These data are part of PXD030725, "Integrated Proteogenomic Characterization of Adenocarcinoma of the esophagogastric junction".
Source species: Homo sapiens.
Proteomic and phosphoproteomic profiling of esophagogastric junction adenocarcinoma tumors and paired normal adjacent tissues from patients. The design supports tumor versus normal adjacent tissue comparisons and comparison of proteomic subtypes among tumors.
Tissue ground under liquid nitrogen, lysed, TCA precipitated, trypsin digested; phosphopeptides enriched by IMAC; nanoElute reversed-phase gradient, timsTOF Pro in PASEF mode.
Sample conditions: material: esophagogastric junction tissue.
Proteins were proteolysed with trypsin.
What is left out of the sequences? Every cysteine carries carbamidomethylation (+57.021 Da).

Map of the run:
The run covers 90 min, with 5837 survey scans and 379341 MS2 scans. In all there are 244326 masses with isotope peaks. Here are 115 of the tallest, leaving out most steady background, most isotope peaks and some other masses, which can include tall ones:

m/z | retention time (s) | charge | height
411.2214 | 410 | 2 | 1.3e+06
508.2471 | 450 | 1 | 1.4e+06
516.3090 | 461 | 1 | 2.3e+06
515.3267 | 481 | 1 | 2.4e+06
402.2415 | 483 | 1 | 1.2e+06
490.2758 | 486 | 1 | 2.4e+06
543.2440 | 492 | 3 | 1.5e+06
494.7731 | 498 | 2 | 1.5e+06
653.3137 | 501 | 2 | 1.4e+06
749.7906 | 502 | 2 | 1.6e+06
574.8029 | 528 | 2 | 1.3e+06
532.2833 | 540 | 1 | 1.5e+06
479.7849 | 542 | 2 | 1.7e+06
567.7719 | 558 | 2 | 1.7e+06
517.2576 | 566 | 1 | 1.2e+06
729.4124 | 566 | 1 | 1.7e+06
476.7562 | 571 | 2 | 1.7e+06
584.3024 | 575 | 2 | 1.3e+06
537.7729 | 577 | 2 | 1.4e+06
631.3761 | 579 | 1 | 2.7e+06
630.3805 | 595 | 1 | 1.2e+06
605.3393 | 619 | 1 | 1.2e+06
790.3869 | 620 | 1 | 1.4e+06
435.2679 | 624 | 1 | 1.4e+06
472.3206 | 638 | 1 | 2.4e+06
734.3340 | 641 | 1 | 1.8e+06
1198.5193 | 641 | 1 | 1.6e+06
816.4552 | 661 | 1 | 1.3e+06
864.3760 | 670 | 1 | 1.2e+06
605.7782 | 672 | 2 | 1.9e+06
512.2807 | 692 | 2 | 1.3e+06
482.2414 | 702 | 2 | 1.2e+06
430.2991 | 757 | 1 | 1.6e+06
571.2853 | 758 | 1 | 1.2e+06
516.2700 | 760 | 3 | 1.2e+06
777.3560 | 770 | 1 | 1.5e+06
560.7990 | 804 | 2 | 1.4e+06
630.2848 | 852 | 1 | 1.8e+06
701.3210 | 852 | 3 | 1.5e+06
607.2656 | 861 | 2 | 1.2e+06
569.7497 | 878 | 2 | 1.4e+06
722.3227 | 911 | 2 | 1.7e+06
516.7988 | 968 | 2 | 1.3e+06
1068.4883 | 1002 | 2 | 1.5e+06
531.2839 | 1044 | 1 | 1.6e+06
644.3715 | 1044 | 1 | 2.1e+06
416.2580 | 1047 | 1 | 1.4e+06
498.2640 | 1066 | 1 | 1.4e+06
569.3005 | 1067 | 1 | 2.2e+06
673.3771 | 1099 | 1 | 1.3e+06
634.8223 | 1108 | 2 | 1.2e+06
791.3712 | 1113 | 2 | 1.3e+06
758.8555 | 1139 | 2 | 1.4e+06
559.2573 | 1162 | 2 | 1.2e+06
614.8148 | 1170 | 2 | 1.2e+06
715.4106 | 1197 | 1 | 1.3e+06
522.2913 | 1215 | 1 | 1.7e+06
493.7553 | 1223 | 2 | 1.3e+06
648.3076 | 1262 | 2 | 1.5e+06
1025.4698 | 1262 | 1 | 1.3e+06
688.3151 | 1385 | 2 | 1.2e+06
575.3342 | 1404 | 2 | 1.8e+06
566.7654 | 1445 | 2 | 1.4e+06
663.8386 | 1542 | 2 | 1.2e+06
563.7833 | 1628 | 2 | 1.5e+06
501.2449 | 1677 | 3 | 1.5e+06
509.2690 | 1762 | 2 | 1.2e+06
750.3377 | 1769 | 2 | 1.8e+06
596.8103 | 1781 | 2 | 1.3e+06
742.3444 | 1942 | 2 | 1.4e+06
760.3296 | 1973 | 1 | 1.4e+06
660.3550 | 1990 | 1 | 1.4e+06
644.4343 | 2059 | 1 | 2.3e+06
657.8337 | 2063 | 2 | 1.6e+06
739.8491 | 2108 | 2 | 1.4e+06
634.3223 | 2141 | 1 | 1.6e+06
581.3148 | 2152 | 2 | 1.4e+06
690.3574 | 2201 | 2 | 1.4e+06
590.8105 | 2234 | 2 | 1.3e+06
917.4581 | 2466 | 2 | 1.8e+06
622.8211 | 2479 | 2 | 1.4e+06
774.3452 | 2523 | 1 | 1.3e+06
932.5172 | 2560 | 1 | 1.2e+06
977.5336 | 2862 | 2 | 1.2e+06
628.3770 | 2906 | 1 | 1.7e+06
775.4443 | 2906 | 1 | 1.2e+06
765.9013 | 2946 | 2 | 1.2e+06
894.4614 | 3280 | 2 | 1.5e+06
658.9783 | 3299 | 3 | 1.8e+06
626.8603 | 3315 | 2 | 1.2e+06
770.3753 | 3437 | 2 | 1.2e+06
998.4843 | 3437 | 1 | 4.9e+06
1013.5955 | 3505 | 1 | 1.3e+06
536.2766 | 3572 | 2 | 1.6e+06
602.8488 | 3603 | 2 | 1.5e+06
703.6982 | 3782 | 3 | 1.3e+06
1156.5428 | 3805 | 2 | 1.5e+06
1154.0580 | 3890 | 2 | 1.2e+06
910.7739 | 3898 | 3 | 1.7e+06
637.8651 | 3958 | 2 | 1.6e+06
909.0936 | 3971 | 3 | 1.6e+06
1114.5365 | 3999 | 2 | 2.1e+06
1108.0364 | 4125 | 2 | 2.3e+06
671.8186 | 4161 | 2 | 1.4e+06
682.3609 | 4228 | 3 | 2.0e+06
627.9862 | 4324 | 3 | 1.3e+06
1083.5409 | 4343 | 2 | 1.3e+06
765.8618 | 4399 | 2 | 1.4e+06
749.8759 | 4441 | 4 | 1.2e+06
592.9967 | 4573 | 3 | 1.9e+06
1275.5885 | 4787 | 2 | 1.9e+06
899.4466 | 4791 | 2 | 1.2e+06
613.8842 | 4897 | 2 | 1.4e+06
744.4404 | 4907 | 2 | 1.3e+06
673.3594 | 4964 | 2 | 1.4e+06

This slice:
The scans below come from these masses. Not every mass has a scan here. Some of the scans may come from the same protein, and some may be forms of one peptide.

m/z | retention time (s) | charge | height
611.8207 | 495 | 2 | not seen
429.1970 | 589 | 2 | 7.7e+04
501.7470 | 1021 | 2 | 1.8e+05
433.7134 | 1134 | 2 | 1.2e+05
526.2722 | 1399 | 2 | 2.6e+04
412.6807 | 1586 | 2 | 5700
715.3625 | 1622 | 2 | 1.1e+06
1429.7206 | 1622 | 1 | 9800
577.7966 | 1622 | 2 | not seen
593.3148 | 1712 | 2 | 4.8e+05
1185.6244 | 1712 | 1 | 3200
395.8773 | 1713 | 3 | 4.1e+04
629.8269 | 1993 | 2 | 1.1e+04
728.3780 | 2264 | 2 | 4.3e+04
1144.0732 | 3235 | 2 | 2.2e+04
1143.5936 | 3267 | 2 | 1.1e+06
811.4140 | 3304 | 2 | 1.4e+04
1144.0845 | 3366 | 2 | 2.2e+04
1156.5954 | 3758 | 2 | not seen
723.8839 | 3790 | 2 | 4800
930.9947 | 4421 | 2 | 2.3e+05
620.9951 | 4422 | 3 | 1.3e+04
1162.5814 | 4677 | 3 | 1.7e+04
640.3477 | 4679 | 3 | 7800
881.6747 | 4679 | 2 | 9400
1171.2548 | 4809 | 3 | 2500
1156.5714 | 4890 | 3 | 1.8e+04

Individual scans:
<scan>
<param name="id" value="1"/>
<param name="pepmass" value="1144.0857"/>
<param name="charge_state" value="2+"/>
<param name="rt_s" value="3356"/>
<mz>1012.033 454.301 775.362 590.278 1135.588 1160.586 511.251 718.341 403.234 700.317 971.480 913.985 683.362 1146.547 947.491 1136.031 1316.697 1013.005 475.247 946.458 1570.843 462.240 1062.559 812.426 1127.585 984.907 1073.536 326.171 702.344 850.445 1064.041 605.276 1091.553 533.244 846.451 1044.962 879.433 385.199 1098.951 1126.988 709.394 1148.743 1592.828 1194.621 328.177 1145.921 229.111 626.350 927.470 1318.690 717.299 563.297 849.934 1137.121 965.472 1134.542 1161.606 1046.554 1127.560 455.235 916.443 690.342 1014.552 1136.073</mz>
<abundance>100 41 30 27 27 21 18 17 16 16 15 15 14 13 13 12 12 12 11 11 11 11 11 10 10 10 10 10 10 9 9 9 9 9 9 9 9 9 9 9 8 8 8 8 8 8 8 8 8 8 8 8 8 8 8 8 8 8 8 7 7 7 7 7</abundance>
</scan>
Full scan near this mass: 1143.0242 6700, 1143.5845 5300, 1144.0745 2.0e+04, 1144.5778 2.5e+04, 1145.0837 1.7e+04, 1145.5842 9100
Peaks accounted for: 1012.03 = y20^2, 454.30 = y4, 775.36 = b7, 590.28 = b5, 1135.59 = prec-17^2, 1160.59 = y11, 511.25 = internal-PVQ[Deamidated]QG, 718.34 = b6, 700.32 = b6-18, 971.48 = b9, 913.99 = y18^2, 683.36 = y7, 947.49 = y9, 1316.70 = y13, 1062.56 = y21^2, 1127.59 = b11, 326.17 = internal-PVQ[Deamidated], 846.45 = y8, 626.35 = y6, 1046.55 = y10
Assignment: YTPVQ[Deamidated]QGPVGVNVTYGGDPIPK (0.80); YTPVQQ[Deamidated]GPVGVNVTYGGDPIPK (0.15)
These differ only in where the modification sits.
Source protein: Filamin-A (FLNA, P21333)

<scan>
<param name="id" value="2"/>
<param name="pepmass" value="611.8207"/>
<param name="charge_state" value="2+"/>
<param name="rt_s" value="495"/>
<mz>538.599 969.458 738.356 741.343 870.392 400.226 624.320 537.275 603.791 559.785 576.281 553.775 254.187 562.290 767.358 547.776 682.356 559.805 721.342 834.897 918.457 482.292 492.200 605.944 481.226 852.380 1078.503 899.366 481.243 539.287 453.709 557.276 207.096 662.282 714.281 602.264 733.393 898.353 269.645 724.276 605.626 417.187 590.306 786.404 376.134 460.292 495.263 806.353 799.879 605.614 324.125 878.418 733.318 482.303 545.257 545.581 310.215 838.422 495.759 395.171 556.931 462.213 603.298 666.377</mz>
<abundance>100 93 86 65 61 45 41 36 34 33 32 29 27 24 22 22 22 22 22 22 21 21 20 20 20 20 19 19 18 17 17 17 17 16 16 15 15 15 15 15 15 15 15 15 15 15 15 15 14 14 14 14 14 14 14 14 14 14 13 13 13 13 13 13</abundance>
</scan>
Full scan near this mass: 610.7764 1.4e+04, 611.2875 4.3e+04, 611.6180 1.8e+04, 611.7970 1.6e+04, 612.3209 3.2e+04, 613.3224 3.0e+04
Peaks accounted for: 969.46 = y9, 741.34 = y7, 870.39 = y8, 254.19 = b2, 918.46 = b8, 482.29 = b4, 852.38 = y8-18, 557.28 = y5, 786.40 = b7-17, 495.26 = b9^2, 603.30 = prec-17^2, 666.38 = b6
Assignment: [Delta:H(2)C(2)]-VKVEPSHDASK (0.65)
Source protein: Filamin-A (FLNA, P21333), if the peptide is right

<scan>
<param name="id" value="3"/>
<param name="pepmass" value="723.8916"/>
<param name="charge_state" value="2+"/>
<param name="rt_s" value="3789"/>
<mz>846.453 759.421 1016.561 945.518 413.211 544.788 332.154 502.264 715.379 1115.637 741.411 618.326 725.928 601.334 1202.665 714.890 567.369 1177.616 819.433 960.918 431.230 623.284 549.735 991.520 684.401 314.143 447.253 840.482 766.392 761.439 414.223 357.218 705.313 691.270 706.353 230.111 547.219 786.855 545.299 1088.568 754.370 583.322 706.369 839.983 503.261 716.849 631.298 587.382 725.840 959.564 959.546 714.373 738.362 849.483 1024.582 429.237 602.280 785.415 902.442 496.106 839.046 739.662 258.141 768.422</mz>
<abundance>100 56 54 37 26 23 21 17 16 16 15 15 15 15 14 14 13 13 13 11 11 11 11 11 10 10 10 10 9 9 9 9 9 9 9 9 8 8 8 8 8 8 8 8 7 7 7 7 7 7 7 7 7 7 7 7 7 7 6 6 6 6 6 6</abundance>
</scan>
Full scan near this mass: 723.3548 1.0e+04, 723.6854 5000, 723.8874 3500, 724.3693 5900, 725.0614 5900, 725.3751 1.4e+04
Peaks accounted for: 846.45 = y8, 759.42 = y7, 1016.56 = y10, 945.52 = y9, 413.21 = b4-18, 502.26 = b5, 715.38 = prec-17^2, 1115.64 = y11, 741.41 = y7-18, 601.33 = b6, 1202.67 = y12, 714.89 = prec-18^2, 431.23 = b4, 583.32 = b6-18, 785.42 = b8
Assignment: PFSVAVSPSLDLSK (0.99)
Source protein: Filamin-A (FLNA, P21333)

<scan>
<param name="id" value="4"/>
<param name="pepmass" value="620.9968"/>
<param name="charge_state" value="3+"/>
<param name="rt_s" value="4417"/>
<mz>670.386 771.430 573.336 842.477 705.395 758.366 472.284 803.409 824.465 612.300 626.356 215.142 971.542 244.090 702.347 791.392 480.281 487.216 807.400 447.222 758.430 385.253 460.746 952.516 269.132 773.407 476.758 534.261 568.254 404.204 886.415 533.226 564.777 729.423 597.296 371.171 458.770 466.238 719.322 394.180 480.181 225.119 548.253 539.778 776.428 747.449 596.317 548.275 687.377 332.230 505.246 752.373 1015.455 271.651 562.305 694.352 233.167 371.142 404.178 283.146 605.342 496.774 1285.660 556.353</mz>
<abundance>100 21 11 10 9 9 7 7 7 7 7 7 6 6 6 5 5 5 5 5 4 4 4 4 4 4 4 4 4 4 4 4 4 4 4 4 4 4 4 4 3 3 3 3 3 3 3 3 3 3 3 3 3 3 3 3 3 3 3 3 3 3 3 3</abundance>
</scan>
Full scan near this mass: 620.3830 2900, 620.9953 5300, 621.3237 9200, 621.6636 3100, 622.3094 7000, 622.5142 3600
Peaks accounted for: 670.39 = y6, 771.43 = y7, 573.34 = y5, 842.48 = y8, 705.40 = b6, 472.28 = y4, 824.47 = y8-18, 215.14 = b2, 244.09 = internal-DQ, 447.22 = internal-LFAD, 758.43 = b7-18, 385.25 = y3, 952.52 = y9-18, 476.76 = y9-18^2, 776.43 = b7, 687.38 = b6-18, 1285.66 = y12-18
Assignment: TIMVLFADQATPTSPIR (0.99)
Source protein: Filamin-A (FLNA, P21333)

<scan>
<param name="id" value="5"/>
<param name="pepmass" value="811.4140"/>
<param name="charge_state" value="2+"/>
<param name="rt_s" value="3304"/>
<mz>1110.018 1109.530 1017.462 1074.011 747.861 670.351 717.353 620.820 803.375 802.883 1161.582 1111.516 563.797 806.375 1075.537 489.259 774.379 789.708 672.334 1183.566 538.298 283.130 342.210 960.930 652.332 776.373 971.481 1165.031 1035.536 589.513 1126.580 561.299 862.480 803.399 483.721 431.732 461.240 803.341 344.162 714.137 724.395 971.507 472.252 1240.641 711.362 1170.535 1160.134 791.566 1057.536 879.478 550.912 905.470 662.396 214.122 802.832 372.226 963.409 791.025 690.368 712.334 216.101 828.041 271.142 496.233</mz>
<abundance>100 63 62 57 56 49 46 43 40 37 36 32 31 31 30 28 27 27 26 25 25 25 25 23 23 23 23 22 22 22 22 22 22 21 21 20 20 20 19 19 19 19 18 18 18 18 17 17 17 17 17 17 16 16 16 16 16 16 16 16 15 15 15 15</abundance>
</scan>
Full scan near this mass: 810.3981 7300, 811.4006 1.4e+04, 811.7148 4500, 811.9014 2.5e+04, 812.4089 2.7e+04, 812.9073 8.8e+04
Peaks accounted for: 717.35 = b6, 1161.58 = y11, 774.38 = b7, 283.13 = y2, 652.33 = y6, 1126.58 = b11, 461.24 = b4, 344.16 = b3-18, 1240.64 = b12, 905.47 = y9, 496.23 = y4
Assignment: YTPVQQGPVGVNVTY (0.99)
Source protein: Filamin-A (FLNA, P21333)

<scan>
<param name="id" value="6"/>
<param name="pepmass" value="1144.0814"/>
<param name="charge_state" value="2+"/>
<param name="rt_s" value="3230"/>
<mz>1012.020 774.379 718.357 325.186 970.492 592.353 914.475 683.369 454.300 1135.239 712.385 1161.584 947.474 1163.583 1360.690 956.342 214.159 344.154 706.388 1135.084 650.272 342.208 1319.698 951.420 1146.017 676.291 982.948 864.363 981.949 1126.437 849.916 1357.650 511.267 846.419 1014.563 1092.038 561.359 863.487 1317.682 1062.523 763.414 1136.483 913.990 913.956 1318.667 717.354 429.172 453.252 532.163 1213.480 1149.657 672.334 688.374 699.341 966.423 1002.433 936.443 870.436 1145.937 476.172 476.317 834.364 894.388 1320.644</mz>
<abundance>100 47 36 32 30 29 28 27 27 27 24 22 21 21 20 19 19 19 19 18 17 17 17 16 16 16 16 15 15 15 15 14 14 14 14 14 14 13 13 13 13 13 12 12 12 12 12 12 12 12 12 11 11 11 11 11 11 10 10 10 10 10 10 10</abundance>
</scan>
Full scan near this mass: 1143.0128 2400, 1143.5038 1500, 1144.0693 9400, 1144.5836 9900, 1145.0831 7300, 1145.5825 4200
Compared with scan 5, this peptide measures about 665.33 Da heavier. Recurring here: that scan's b6 and b7. Moved by the same mass: that scan's y4 to 1161.58 (y11 here), y6 to 1317.68 (y13 here).
Peaks accounted for: 1012.02 = y20^2, 774.38 = b7, 325.19 = internal-PVQ, 970.49 = b9, 683.37 = y7, 454.30 = y4, 1161.58 = y11, 947.47 = y9, 344.15 = b3-18, 1135.08 = prec-18^2, 846.42 = y8, 1317.68 = y13, 913.96 = y18^2, 717.35 = b6, 699.34 = b6-18
Assignment: YTPVQQGPVGVN[Deamidated]VTYGGDPIPK (0.85)
Source protein: Filamin-A (FLNA, P21333)

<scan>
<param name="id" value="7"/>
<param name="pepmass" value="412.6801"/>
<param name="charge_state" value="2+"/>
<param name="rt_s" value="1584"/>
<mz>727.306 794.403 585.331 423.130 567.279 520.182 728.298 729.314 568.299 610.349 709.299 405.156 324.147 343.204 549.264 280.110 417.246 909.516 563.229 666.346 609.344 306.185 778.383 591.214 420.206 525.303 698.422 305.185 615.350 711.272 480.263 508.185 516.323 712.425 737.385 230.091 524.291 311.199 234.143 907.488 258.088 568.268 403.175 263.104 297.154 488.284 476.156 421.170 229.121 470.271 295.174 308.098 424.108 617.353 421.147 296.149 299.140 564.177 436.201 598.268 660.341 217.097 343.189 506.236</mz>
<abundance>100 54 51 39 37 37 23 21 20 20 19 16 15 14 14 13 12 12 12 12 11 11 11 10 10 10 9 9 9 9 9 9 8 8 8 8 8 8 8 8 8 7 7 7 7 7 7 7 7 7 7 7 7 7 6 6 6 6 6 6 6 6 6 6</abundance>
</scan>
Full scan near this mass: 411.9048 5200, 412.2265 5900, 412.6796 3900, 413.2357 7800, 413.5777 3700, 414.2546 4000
Peaks accounted for: 727.31 = y6, 423.13 = internal-CFD, 567.28 = y5, 520.18 = b4, 709.30 = y6-18, 405.16 = b3, 549.26 = y5-18, 591.21 = b5, 420.21 = y4, 305.19 = y3, 230.09 = a2, 234.14 = y2, 258.09 = b2, 403.18 = y4-17, 421.17 = internal-FDAS
Assignment: PCFDASK (0.95)
Source protein: Filamin-A (FLNA, P21333)

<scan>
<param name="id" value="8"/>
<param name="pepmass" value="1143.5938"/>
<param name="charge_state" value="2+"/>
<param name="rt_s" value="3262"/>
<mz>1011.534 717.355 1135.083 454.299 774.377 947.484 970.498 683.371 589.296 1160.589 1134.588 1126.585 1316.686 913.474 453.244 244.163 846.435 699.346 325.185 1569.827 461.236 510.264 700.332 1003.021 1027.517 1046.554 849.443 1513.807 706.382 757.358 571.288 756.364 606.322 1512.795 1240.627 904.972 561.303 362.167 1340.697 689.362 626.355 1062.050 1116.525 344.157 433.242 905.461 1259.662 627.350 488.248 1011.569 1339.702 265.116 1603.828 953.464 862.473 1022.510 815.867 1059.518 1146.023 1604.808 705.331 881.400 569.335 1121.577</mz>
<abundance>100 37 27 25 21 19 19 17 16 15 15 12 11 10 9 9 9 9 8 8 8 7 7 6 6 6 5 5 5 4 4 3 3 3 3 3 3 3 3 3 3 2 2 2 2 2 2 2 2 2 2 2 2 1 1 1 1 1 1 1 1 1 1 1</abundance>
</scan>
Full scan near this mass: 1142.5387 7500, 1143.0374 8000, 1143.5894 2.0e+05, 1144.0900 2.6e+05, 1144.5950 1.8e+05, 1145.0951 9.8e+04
Relative to scan 6, the neutral mass is about 0.98 Da lighter. Shared peaks include that scan's b6, b7, b9, y4, y7, y8 and y9. Shifted by that mass, divided by the ion's charge: scan 6's y11 to 1160.59, y13 to 1316.69, y18^2 to 913.47, y20^2 to 1011.53.
Peaks accounted for: 1011.53 = y20^2, 717.36 = b6, 1135.08 = prec-17^2, 454.30 = y4, 774.38 = b7, 947.48 = y9, 970.50 = b9, 683.37 = y7, 589.30 = b5, 1160.59 = y11, 1134.59 = prec-18^2, 1126.59 = b11, 1316.69 = y13, 913.47 = y18^2, 453.24 = internal-PVQQ, 244.16 = y2, 846.44 = y8, 699.35 = b6-18, 325.19 = internal-PVQ, 1569.83 = y16, 461.24 = b4, 510.26 = internal-PVQQG, 700.33 = b6-17, 1003.02 = y20-17^2, 1027.52 = b10, 1046.55 = y10, 849.44 = y17^2, 1513.81 = y15 13C, 757.36 = b7-17, 571.29 = b5-18, 756.36 = b7-18, 1512.80 = y15, 1240.63 = b12, 904.97 = y18-17^2, 561.30 = a5, 362.17 = b3, 1340.70 = b13 13C, 689.36 = a6, 626.36 = y6, 1062.05 = y21^2, 344.16 = b3-18, 433.24 = a4, 1259.66 = y12, 1339.70 = b13, 265.12 = b2, 1603.83 = b15, 953.46 = b9-17, 569.34 = y5
Assignment: YTPVQQGPVGVNVTYGGDPIPK (0.99)
Source protein: Filamin-A (FLNA, P21333)

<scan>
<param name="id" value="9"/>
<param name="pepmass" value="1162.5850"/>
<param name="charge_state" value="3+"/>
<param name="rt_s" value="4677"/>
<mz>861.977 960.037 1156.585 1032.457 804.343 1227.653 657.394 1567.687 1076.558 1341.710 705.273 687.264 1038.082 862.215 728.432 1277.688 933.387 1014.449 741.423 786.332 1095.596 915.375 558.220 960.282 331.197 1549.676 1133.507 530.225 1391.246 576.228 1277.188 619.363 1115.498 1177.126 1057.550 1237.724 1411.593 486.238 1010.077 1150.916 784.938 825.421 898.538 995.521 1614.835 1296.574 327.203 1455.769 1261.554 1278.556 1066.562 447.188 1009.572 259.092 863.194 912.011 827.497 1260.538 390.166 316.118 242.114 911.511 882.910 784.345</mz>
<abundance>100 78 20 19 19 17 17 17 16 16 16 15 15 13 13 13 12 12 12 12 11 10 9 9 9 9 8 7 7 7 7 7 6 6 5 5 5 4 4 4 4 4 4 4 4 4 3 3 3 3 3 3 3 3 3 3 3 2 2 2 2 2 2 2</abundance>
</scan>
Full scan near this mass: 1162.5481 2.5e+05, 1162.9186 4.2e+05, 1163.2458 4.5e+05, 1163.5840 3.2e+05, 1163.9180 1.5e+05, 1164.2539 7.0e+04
Peaks accounted for: 861.98 = y17^2, 960.04 = y19^2, 1156.59 = prec-18^3, 1032.46 = b9, 804.34 = b7, 1227.65 = y24^2, 657.39 = y6, 1567.69 = b14, 1076.56 = y31^3, 1341.71 = y26^2, 705.27 = b6, 687.26 = b6-18, 1038.08 = y21^2, 728.43 = y7, 1277.69 = y25^2 13C, 933.39 = b8, 1014.45 = b9-18, 741.42 = y14^2, 786.33 = b7-18, 1095.60 = y22^2, 915.38 = b8-18, 558.22 = b5-18, 331.20 = y3, 1549.68 = b14-18, 1133.51 = b10, 1391.25 = y27^2, 576.23 = b5, 1277.19 = y25^2, 619.36 = y12^2, 1115.50 = b10-18, 1177.13 = y23^2, 1057.55 = y30^3, 1237.72 = y12, 1411.59 = b12, 486.24 = internal-PGSPF, 1010.08 = y20^2 13C, 784.94 = y15^2, 898.54 = y9, 1296.57 = b11, 327.20 = internal-PTK, 1455.77 = y28^2, 1278.56 = b11-18, 447.19 = internal-EGPY, 1009.57 = y20^2, 259.09 = b2, 912.01 = y18^2 13C, 827.50 = y8, 390.17 = internal-PYE, 316.12 = b3, 242.11 = internal-PGS, 911.51 = y18^2
Assignment: EEGPYEVEVTYDGVPVPGSPFPLEAVAPTKPSK (0.99)
Source protein: Filamin-A (FLNA, P21333)

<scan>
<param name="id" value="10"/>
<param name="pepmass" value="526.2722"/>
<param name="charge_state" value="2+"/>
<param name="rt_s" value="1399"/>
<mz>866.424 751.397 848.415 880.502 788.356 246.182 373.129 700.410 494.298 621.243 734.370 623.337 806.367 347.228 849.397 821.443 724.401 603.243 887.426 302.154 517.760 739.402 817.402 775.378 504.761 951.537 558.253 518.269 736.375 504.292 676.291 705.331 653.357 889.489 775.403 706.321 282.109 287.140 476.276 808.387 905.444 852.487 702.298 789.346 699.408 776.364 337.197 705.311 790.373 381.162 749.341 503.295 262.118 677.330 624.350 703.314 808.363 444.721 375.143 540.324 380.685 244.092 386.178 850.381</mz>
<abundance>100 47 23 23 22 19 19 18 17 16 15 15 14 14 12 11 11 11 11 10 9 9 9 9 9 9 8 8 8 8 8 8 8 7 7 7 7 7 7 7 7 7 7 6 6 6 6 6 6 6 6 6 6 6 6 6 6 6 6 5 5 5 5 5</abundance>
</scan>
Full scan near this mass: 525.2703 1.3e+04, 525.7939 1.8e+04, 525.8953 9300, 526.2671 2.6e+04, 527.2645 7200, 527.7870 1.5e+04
Peaks accounted for: 866.42 = y7, 751.40 = y6, 848.42 = y7-18, 788.36 = b7-18, 246.18 = y2, 494.30 = y4, 734.37 = y6-17, 623.34 = y5, 806.37 = b7, 347.23 = y3, 849.40 = y7-17, 887.43 = b8-18, 517.76 = prec-17^2, 558.25 = b5, 905.44 = b8, 789.35 = b7-17, 705.31 = b6, 677.33 = a6, 244.09 = internal-DQ
Assignment: GKDQEFTVK (0.99)
Source protein: Filamin-A (FLNA, P21333)

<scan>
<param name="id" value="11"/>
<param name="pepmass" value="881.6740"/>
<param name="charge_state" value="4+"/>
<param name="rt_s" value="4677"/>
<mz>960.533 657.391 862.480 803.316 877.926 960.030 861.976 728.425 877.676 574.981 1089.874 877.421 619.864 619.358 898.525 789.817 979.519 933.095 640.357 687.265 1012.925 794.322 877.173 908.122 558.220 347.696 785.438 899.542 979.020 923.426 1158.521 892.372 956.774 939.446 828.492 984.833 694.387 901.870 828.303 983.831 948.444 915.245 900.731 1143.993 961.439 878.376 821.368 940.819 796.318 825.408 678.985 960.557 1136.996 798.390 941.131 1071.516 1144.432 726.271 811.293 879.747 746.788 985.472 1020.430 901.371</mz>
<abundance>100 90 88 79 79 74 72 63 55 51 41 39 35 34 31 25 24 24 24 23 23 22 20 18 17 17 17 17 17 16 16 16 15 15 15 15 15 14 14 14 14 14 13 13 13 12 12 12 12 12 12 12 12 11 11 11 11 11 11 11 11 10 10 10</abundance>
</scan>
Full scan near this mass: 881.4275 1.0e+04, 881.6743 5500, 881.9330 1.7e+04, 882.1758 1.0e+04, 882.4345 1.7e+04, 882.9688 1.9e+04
Peaks accounted for: 960.53 = y19^2 13C, 657.39 = y6, 862.48 = y17^2 13C, 877.93 = prec-17^4 13C2, 960.03 = y19^2, 861.98 = y17^2, 728.43 = y7, 877.68 = prec-17^4 13C, 574.98 = y17^3, 877.42 = prec-17^4, 619.86 = y12^2 13C, 619.36 = y12^2, 898.53 = y9, 640.36 = y19^3, 687.27 = b6-18, 877.17 = prec-18^4, 558.22 = b5-18
Assignment: EEGPYEVEVTYDGVPVPGSPFPLEAVAPTKPSK with a calcium ion in place of two protons (+37.947 Da); the site is not settled (0.40)
Source protein: Filamin-A (FLNA, P21333), if the peptide is right

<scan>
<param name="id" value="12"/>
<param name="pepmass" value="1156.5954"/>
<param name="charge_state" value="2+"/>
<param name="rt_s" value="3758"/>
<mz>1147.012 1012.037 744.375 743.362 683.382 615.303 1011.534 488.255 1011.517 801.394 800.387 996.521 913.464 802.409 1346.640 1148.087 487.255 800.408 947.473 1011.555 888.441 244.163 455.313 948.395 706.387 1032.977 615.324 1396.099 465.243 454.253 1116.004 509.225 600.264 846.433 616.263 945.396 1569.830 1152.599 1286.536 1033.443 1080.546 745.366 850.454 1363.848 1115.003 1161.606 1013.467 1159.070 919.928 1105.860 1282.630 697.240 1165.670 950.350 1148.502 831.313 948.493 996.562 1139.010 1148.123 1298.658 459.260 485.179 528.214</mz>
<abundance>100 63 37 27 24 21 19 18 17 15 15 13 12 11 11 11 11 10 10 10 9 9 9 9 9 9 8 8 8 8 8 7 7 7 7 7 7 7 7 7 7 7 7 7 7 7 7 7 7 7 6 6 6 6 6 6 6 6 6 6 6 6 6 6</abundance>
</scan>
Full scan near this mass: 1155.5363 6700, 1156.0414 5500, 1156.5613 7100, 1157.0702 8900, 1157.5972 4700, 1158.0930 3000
Against scan 8, the neutral mass is about 26.00 Da heavier. Shared peaks include scan 8's y2, y7, y8, y9, y16, y18^2 and y20^2. Shifted by that mass: scan 8's b6 to 743.36, b7 to 800.39, b9 to 996.52, b11 to 1152.60.
Peaks accounted for: 743.36 = b6, 683.38 = y7, 1011.53 = y20^2, 801.39 = b7 13C, 800.39 = b7, 996.52 = b9, 913.46 = y18^2, 1148.09 = prec-17^2, 487.26 = b4, 947.47 = y9, 244.16 = y2, 615.32 = b5, 846.43 = y8, 1569.83 = y16, 1152.60 = b11, 1298.66 = y13-18, 459.26 = a4
Assignment: [Delta:H(2)C(2)]-YTPVQQGPVGVNVTYGGDPIPK (0.85)
Source protein: Filamin-A (FLNA, P21333)

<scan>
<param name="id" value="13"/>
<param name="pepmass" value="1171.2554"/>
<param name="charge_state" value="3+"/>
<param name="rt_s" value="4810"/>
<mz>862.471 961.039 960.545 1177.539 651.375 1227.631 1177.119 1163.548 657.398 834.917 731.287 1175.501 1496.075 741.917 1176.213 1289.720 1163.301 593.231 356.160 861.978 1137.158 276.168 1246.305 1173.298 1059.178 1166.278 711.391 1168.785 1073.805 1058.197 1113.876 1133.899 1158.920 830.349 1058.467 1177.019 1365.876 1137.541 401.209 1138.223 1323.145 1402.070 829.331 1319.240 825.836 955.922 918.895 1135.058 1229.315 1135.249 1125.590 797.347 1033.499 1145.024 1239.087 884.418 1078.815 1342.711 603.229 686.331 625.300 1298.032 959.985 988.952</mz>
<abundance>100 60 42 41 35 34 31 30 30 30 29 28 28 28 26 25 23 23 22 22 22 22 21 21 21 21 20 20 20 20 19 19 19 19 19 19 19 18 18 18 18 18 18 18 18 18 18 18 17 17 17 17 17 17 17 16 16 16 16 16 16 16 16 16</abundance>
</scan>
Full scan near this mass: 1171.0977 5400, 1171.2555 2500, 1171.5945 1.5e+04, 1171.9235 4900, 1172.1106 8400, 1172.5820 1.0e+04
Peaks accounted for: 1227.63 = y24^2, 1177.12 = y23^2, 657.40 = y6, 731.29 = b6, 861.98 = y17^2, 711.39 = y7-17, 830.35 = b7, 1058.47 = b9
Assignment: [Delta:H(2)C(2)]-EEGPYEVEVTYDGVPVPGSPFPLEAVAPTKPSK (0.30)
Source protein: Filamin-A (FLNA, P21333), if the peptide is right

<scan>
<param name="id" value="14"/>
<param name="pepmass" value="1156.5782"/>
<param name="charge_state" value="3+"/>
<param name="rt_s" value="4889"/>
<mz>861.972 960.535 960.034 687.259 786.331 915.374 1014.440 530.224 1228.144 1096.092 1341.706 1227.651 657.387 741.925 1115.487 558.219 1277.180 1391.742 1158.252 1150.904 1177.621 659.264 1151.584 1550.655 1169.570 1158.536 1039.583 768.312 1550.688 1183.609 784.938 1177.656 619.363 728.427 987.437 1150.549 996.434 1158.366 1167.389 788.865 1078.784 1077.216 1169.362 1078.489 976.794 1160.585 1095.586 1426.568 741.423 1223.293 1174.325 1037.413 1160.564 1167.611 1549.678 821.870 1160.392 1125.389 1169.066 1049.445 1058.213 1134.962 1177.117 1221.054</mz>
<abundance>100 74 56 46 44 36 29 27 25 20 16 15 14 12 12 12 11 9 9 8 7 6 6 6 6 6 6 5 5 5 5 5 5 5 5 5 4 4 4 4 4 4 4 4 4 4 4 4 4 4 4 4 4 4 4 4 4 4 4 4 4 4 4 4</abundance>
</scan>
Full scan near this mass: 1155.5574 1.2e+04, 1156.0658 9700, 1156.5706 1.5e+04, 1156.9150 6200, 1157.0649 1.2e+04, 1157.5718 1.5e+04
Peaks accounted for: 861.97 = y17^2, 960.54 = y19^2 13C, 960.03 = y19^2, 687.26 = b6, 786.33 = b7, 915.37 = b8, 1014.44 = b9, 530.22 = a5, 1228.14 = y24^2 13C, 1341.71 = y26^2, 1227.65 = y24^2, 657.39 = y6, 1115.49 = b10, 558.22 = b5, 1277.18 = y25^2, 1150.90 = prec-17^3, 1177.62 = y23^2 13C, 659.26 = a6, 768.31 = b7-18, 1550.69 = b14 13C, 784.94 = y15^2, 619.36 = y12^2, 728.43 = y7, 996.43 = b9-18, 1095.59 = y22^2, 741.42 = y14^2, 1549.68 = b14, 1177.12 = y23^2
Assignment: [Glu->pyro-Glu]-EEGPYEVEVTYDGVPVPGSPFPLEAVAPTKPSK (0.40)
Source protein: Filamin-A (FLNA, P21333), if the peptide is right

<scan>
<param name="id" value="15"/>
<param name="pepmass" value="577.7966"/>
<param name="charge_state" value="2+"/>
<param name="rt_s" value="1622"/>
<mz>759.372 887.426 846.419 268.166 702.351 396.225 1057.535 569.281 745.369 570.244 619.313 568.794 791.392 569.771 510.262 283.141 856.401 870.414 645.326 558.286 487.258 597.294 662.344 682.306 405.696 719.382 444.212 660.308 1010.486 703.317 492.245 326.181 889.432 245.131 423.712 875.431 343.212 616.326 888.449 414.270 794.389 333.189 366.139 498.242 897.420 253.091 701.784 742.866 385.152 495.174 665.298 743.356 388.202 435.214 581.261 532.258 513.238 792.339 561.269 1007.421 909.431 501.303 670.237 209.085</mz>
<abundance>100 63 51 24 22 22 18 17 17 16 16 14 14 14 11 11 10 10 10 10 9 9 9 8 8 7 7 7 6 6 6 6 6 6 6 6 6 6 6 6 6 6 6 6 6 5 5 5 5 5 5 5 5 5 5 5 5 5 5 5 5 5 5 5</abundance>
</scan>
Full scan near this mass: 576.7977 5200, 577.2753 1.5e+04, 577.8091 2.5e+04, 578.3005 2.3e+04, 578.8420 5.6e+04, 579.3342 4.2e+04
Peaks accounted for: 759.37 = y9, 887.43 = y10, 268.17 = b3, 702.35 = y8, 396.23 = b4, 1057.54 = y12, 569.28 = prec-17^2, 568.79 = prec-18^2, 510.26 = b6, 870.41 = y10-17, 645.33 = y7, 558.29 = y6, 487.26 = y5, 597.29 = b7, 444.21 = y10^2, 492.25 = y11-17^2, 326.18 = y3-17, 343.21 = y3, 794.39 = b10-18, 435.21 = y10-18^2, 909.43 = b11
Assignment: PGLQGGSAGSPAR (0.99)
Source protein: Filamin-A (FLNA, P21333)

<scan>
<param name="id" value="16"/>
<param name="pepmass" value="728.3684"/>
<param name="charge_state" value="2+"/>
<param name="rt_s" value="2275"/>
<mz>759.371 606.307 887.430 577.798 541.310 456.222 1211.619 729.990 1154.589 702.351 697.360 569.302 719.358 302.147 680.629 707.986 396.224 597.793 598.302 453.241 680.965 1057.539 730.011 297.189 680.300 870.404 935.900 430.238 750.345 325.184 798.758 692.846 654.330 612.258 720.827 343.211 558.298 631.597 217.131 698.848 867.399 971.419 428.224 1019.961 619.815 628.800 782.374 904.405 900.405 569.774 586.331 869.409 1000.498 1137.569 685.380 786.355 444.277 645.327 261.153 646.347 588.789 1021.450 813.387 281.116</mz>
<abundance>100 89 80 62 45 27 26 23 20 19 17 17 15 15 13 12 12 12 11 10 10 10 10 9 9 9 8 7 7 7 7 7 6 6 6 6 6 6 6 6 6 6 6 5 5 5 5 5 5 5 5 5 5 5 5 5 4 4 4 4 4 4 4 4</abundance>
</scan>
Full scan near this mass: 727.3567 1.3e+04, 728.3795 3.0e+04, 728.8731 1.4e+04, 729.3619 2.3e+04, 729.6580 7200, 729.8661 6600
Relative to scan 15, this peptide measures about 301.14 Da heavier. The peaks in common include scan 15's y3, y6, y7, y8, y9, y10 and y12. Moved by the same mass: that scan's b3 to 569.30 (b6 here), b4 to 697.36 (b7 here).
Peaks accounted for: 759.37 = y9, 606.31 = y14^2, 887.43 = y10, 577.80 = y13^2, 541.31 = a6, 456.22 = b5, 1211.62 = y14, 1154.59 = y13, 702.35 = y8, 697.36 = b7, 569.30 = b6, 719.36 = prec-18^2, 302.15 = b3, 396.22 = internal-PGLQ, 597.79 = y14-17^2, 453.24 = internal-PGLQG, 1057.54 = y12, 870.40 = y10-17, 430.24 = y4, 325.18 = internal-GPGL, 343.21 = y3, 558.30 = y6, 217.13 = a2, 428.22 = a5, 869.41 = y10-18, 1000.50 = y11, 1137.57 = y13-17, 645.33 = y7
Assignment: [Delta:H(2)C(2)]-AFGPGLQGGSAGSPAR (0.85)
Source protein: Filamin-A (FLNA, P21333)

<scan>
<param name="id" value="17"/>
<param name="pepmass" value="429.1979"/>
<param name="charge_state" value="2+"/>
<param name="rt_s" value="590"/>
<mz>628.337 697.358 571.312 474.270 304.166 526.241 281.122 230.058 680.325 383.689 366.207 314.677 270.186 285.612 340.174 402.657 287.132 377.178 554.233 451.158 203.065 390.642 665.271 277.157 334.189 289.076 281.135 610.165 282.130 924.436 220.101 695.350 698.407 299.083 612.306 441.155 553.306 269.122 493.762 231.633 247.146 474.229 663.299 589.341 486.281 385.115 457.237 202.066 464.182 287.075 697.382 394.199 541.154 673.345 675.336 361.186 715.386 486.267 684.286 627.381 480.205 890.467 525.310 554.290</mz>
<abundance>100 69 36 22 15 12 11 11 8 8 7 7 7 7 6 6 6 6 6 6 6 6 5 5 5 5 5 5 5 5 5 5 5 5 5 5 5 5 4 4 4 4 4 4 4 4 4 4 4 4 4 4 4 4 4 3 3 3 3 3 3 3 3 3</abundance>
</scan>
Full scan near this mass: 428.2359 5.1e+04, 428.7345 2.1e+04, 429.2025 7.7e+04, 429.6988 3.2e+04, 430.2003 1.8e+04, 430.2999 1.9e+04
Peaks accounted for: 628.34 = y6, 697.36 = y7, 571.31 = y5, 474.27 = y4, 304.17 = y2, 526.24 = a6, 281.12 = internal-S[Dehydrated]GPG, 230.06 = b2, 680.33 = y7-17, 314.68 = y6^2, 340.17 = y7-18^2, 287.13 = y2-17, 554.23 = b6, 665.27 = b7-18, 277.16 = y5-18^2, 441.16 = b5, 553.31 = y5-18, 457.24 = y4-17, 202.07 = a2, 287.08 = b3, 554.29 = y5-17
Assignment: CS[Dehydrated]GPGLER (0.90)
Source protein: Filamin-A (FLNA, P21333)

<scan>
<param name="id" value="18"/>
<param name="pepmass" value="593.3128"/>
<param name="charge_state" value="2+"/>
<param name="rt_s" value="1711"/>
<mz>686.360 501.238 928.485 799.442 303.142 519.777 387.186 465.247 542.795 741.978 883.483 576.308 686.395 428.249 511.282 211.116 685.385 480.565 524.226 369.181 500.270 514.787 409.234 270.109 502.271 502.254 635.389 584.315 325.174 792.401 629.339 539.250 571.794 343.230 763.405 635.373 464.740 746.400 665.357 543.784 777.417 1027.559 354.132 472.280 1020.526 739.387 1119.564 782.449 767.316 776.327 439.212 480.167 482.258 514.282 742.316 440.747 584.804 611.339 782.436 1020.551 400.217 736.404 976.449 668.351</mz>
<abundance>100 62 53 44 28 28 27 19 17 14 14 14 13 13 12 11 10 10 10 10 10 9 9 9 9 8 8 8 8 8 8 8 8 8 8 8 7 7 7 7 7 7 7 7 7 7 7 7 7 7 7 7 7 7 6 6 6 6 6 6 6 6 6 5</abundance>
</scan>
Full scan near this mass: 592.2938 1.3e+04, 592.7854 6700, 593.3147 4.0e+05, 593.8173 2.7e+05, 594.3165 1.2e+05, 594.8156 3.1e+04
Peaks accounted for: 686.36 = y6, 501.24 = y4, 928.49 = y8, 799.44 = y7, 303.14 = y2, 387.19 = b4, 542.80 = y10^2, 883.48 = b9, 428.25 = internal-ELGK, 685.39 = b7, 369.18 = b4-18, 500.27 = b5, 584.32 = prec-18^2, 629.34 = y5, 464.74 = y8^2, 1027.56 = y9, 482.26 = b5-18, 514.28 = y9^2, 584.80 = prec-17^2, 782.44 = b8, 1020.55 = b10, 668.35 = b7-17
Assignment: TGVELGKPTHF (0.99)
Source protein: Filamin-A (FLNA, P21333)

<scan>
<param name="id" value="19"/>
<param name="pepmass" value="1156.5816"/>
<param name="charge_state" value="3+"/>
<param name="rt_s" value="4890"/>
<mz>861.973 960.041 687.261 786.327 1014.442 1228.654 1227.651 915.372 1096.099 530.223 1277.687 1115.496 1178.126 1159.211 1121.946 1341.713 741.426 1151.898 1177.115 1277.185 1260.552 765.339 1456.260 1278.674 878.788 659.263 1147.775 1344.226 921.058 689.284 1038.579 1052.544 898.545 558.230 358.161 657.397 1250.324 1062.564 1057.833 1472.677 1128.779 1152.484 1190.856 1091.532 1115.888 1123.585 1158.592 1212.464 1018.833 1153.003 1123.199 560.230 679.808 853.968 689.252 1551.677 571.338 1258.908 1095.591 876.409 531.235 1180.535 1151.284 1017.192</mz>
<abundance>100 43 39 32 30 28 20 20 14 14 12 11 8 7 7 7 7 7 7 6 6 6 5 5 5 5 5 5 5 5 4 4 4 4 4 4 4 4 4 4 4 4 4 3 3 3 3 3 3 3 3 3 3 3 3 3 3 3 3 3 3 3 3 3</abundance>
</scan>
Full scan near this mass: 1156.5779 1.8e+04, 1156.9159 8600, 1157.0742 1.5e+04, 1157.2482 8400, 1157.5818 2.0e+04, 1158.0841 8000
Peaks accounted for: 861.97 = y17^2, 960.04 = y19^2, 687.26 = b6, 786.33 = b7, 1014.44 = b9, 1227.65 = y24^2, 915.37 = b8, 530.22 = a5, 1277.69 = y25^2 13C, 1115.50 = b10, 1341.71 = y26^2, 741.43 = y14^2, 1177.12 = y23^2, 1277.19 = y25^2, 1260.55 = b11-18, 898.55 = y9, 558.23 = b5, 358.16 = internal-EVE, 657.40 = y6, 1095.59 = y22^2
Assignment: [Glu->pyro-Glu]-EEGPYEVEVTYDGVPVPGSPFPLEAVAPTKPSK (0.40)
Source protein: Filamin-A (FLNA, P21333), if the peptide is right

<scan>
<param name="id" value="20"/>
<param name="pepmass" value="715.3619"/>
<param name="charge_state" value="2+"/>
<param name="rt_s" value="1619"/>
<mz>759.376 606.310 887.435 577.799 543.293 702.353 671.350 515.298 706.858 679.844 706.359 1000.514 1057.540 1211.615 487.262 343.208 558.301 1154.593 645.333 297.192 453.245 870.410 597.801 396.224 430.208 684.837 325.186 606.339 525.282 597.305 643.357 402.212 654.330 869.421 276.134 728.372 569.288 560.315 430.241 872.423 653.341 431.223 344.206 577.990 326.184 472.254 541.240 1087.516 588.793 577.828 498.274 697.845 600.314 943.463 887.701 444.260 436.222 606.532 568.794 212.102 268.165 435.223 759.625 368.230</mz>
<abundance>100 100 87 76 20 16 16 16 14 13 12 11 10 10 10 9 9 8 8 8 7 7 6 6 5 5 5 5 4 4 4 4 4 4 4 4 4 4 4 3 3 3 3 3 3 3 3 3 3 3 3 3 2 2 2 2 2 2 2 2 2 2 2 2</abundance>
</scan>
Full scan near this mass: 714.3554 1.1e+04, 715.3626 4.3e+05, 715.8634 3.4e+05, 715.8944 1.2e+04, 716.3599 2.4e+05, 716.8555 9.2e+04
Compared with scan 16, this peptide measures about 26.01 Da lighter. Shared peaks include that scan's y9, y10, y11, y12, y13, y13^2, y14 and y14^2. Moved by the same mass: that scan's b3 to 276.13, b5 to 430.21, b6 to 543.29, b7 to 671.35.
Peaks accounted for: 759.38 = y9, 606.31 = y14^2, 887.44 = y10, 577.80 = y13^2, 543.29 = b6, 702.35 = y8, 671.35 = b7, 515.30 = a6, 706.86 = prec-18^2 13C, 679.84 = y15^2, 706.36 = prec-18^2, 1000.51 = y11, 1057.54 = y12, 1211.62 = y14, 487.26 = y5, 343.21 = y3, 558.30 = y6, 1154.59 = y13, 645.33 = y7, 453.25 = internal-PGLQG, 870.41 = y10-17, 597.80 = y14-17^2, 396.22 = internal-PGLQ, 430.21 = b5, 325.19 = internal-GPGL, 525.28 = b6-18, 597.31 = y14-18^2, 643.36 = a7, 402.21 = a5, 654.33 = b7-17, 869.42 = y10-18, 276.13 = b3, 728.37 = b8, 569.29 = y13-17^2, 430.24 = y4, 872.42 = b10, 653.34 = b7-18, 326.18 = y3-17, 1087.52 = b13, 943.46 = b11, 568.79 = y13-18^2, 212.10 = internal-GPG, 268.17 = internal-PGL
Assignment: AFGPGLQGGSAGSPAR (0.99)
Source protein: Filamin-A (FLNA, P21333)

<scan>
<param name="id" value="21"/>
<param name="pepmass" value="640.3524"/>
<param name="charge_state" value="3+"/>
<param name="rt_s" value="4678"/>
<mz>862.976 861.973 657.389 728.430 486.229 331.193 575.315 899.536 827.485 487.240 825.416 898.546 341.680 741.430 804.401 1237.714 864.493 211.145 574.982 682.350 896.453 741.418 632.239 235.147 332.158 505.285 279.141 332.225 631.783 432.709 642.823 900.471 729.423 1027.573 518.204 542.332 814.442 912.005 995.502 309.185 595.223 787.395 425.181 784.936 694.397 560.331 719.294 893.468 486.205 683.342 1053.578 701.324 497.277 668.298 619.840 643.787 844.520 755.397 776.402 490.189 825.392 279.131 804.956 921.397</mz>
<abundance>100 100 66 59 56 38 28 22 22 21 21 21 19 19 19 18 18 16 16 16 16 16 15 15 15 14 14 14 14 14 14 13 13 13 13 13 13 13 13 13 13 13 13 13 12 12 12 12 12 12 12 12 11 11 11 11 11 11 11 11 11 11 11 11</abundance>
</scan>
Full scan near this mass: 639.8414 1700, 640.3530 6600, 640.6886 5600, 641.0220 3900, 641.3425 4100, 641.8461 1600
Relative to scan 9, the neutral mass is about 1566.70 Da lighter. Shared peaks include that scan's y6, y7, y8, y9, y12, y14^2, y15^2 and y17^2.
Peaks accounted for: 861.97 = y17^2, 657.39 = y6, 728.43 = y7, 486.23 = internal-PGSPF, 331.19 = y3, 575.32 = y17^3 13C, 827.49 = y8, 898.55 = y9, 1237.71 = y12, 574.98 = y17^3, 682.35 = b7, 741.42 = y14^2, 332.16 = internal-SPF, 505.29 = y10-18^2, 1027.57 = y10, 542.33 = y5-18, 784.94 = y15^2, 560.33 = y5
Assignment: PVPGSPFPLEAVAPTKPSK (0.99)
Source protein: Filamin-A (FLNA, P21333)

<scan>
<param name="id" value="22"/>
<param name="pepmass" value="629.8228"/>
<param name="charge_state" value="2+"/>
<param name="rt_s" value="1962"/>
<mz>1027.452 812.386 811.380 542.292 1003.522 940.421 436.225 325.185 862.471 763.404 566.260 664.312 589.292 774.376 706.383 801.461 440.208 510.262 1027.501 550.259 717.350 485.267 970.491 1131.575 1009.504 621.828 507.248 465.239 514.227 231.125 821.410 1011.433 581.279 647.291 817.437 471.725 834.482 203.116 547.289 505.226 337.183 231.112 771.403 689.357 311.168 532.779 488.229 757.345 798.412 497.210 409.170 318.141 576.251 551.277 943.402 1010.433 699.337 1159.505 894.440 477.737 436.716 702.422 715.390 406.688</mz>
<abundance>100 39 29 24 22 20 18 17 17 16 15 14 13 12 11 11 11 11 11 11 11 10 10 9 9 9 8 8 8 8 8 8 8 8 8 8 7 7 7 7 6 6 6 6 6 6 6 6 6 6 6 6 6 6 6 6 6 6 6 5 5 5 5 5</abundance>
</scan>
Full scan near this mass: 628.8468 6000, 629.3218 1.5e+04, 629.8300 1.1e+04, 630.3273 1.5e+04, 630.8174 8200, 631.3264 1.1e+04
Against scan 5, the neutral mass is about 363.18 Da lighter. Recurring here: scan 5's b6 and b7. Shifted by that mass: scan 5's y9 to 542.29 (y6 here), y11 to 798.41 (y8 here).
Peaks accounted for: 542.29 = y6, 589.29 = b5, 774.38 = b7, 1027.50 = b10, 717.35 = b6, 485.27 = y5, 970.49 = b9, 1009.50 = b10-18, 689.36 = a6, 757.35 = b7-17, 798.41 = y8, 699.34 = b6-18
Assignment: YTPVQQGPVGVN (0.99)
Source protein: Filamin-A (FLNA, P21333)

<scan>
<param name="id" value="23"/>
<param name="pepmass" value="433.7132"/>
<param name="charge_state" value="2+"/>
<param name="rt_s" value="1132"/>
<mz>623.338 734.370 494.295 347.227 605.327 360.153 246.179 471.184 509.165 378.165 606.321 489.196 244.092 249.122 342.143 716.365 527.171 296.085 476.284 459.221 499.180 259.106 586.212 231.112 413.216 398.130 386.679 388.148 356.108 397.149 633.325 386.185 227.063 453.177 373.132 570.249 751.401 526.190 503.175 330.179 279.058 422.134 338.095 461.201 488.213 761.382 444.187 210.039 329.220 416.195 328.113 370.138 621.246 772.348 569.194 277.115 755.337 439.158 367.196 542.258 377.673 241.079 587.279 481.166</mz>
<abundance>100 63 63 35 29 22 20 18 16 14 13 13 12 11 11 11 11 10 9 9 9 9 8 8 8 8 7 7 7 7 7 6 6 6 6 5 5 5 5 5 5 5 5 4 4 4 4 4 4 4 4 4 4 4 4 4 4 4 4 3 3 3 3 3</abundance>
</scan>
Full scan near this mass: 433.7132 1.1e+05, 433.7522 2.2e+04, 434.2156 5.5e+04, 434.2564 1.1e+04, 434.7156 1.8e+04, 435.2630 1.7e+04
Against scan 10, the neutral mass is about 185.12 Da lighter. Recurring here: that scan's y2, y3, y4, y5 and y6. Shifted by that mass: that scan's b5 to 373.13 (b3 here), b7 to 621.25 (b5 here).
Peaks accounted for: 623.34 = y5, 734.37 = y6-17, 494.30 = y4, 347.23 = y3, 605.33 = y5-18, 360.15 = internal-EFT-18, 246.18 = y2, 378.17 = internal-EFT, 606.32 = y5-17, 244.09 = b2, 249.12 = internal-FT, 476.28 = y4-18, 259.11 = internal-EF-18, 231.11 = internal-FT-18, 356.11 = b3-17, 227.06 = b2-17, 373.13 = b3, 751.40 = y6, 503.18 = b4-17, 329.22 = y3-18, 621.25 = b5, 277.12 = internal-EF, 367.20 = y6-18^2
Assignment: DQEFTVK (0.99)
Source protein: Filamin-A (FLNA, P21333)

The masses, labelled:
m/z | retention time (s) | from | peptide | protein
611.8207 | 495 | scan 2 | [Delta:H(2)C(2)]-VKVEPSHDASK (uncertain) | FLNA, if the peptide is right
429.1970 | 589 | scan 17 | CS[Dehydrated]GPGLER | FLNA
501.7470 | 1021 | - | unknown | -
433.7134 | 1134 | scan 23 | DQEFTVK | FLNA
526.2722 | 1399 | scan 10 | GKDQEFTVK | FLNA
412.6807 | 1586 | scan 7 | PCFDASK | FLNA
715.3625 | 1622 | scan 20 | AFGPGLQGGSAGSPAR | FLNA
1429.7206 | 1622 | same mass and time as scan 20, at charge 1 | AFGPGLQGGSAGSPAR | FLNA
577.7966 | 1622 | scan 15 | PGLQGGSAGSPAR | FLNA
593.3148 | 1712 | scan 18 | TGVELGKPTHF | FLNA
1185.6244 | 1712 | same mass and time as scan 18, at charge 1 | TGVELGKPTHF | FLNA
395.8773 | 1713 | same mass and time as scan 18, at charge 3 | TGVELGKPTHF | FLNA
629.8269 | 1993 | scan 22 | YTPVQQGPVGVN | FLNA
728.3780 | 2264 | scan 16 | [Delta:H(2)C(2)]-AFGPGLQGGSAGSPAR | FLNA
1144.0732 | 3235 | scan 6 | YTPVQQGPVGVN[Deamidated]VTYGGDPIPK | FLNA
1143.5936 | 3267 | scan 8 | YTPVQQGPVGVNVTYGGDPIPK | FLNA
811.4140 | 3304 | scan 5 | YTPVQQGPVGVNVTY | FLNA
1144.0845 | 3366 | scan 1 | YTPVQ[Deamidated]QGPVGVNVTYGGDPIPK (site uncertain) | FLNA
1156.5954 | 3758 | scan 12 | [Delta:H(2)C(2)]-YTPVQQGPVGVNVTYGGDPIPK | FLNA
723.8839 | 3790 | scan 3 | PFSVAVSPSLDLSK | FLNA
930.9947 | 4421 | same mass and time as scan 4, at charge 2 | TIMVLFADQATPTSPIR | FLNA
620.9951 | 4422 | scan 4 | TIMVLFADQATPTSPIR | FLNA
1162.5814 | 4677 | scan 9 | EEGPYEVEVTYDGVPVPGSPFPLEAVAPTKPSK | FLNA
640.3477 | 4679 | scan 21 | PVPGSPFPLEAVAPTKPSK | FLNA
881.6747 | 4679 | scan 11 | EEGPYEVEVTYDGVPVPGSPFPLEAVAPTKPSK with a calcium ion in place of two protons (+37.947 Da); the site is not settled (only a guess) | FLNA, if the peptide is right
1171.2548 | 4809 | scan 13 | [Delta:H(2)C(2)]-EEGPYEVEVTYDGVPVPGSPFPLEAVAPTKPSK (only a guess) | FLNA, if the peptide is right
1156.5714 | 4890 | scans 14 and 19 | [Glu->pyro-Glu]-EEGPYEVEVTYDGVPVPGSPFPLEAVAPTKPSK (only a guess) | FLNA, if the peptide is right

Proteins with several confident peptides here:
- Scans 1, 3, 4, 5, 6, 7, 8, 9, 10, 12, 15, 16, 17, 18, 20, 21, 22 and 23: 14 peptides of Filamin-A (FLNA, P21333). These scans cover residues 847-863, 885-895, 937-958, 960-973, 986-994, 1037-1069, 1072-1087, 1156-1162 and 1165-1172 of its 2647 residues. Scans 2, 11, 13, 14 and 19 may belong here too.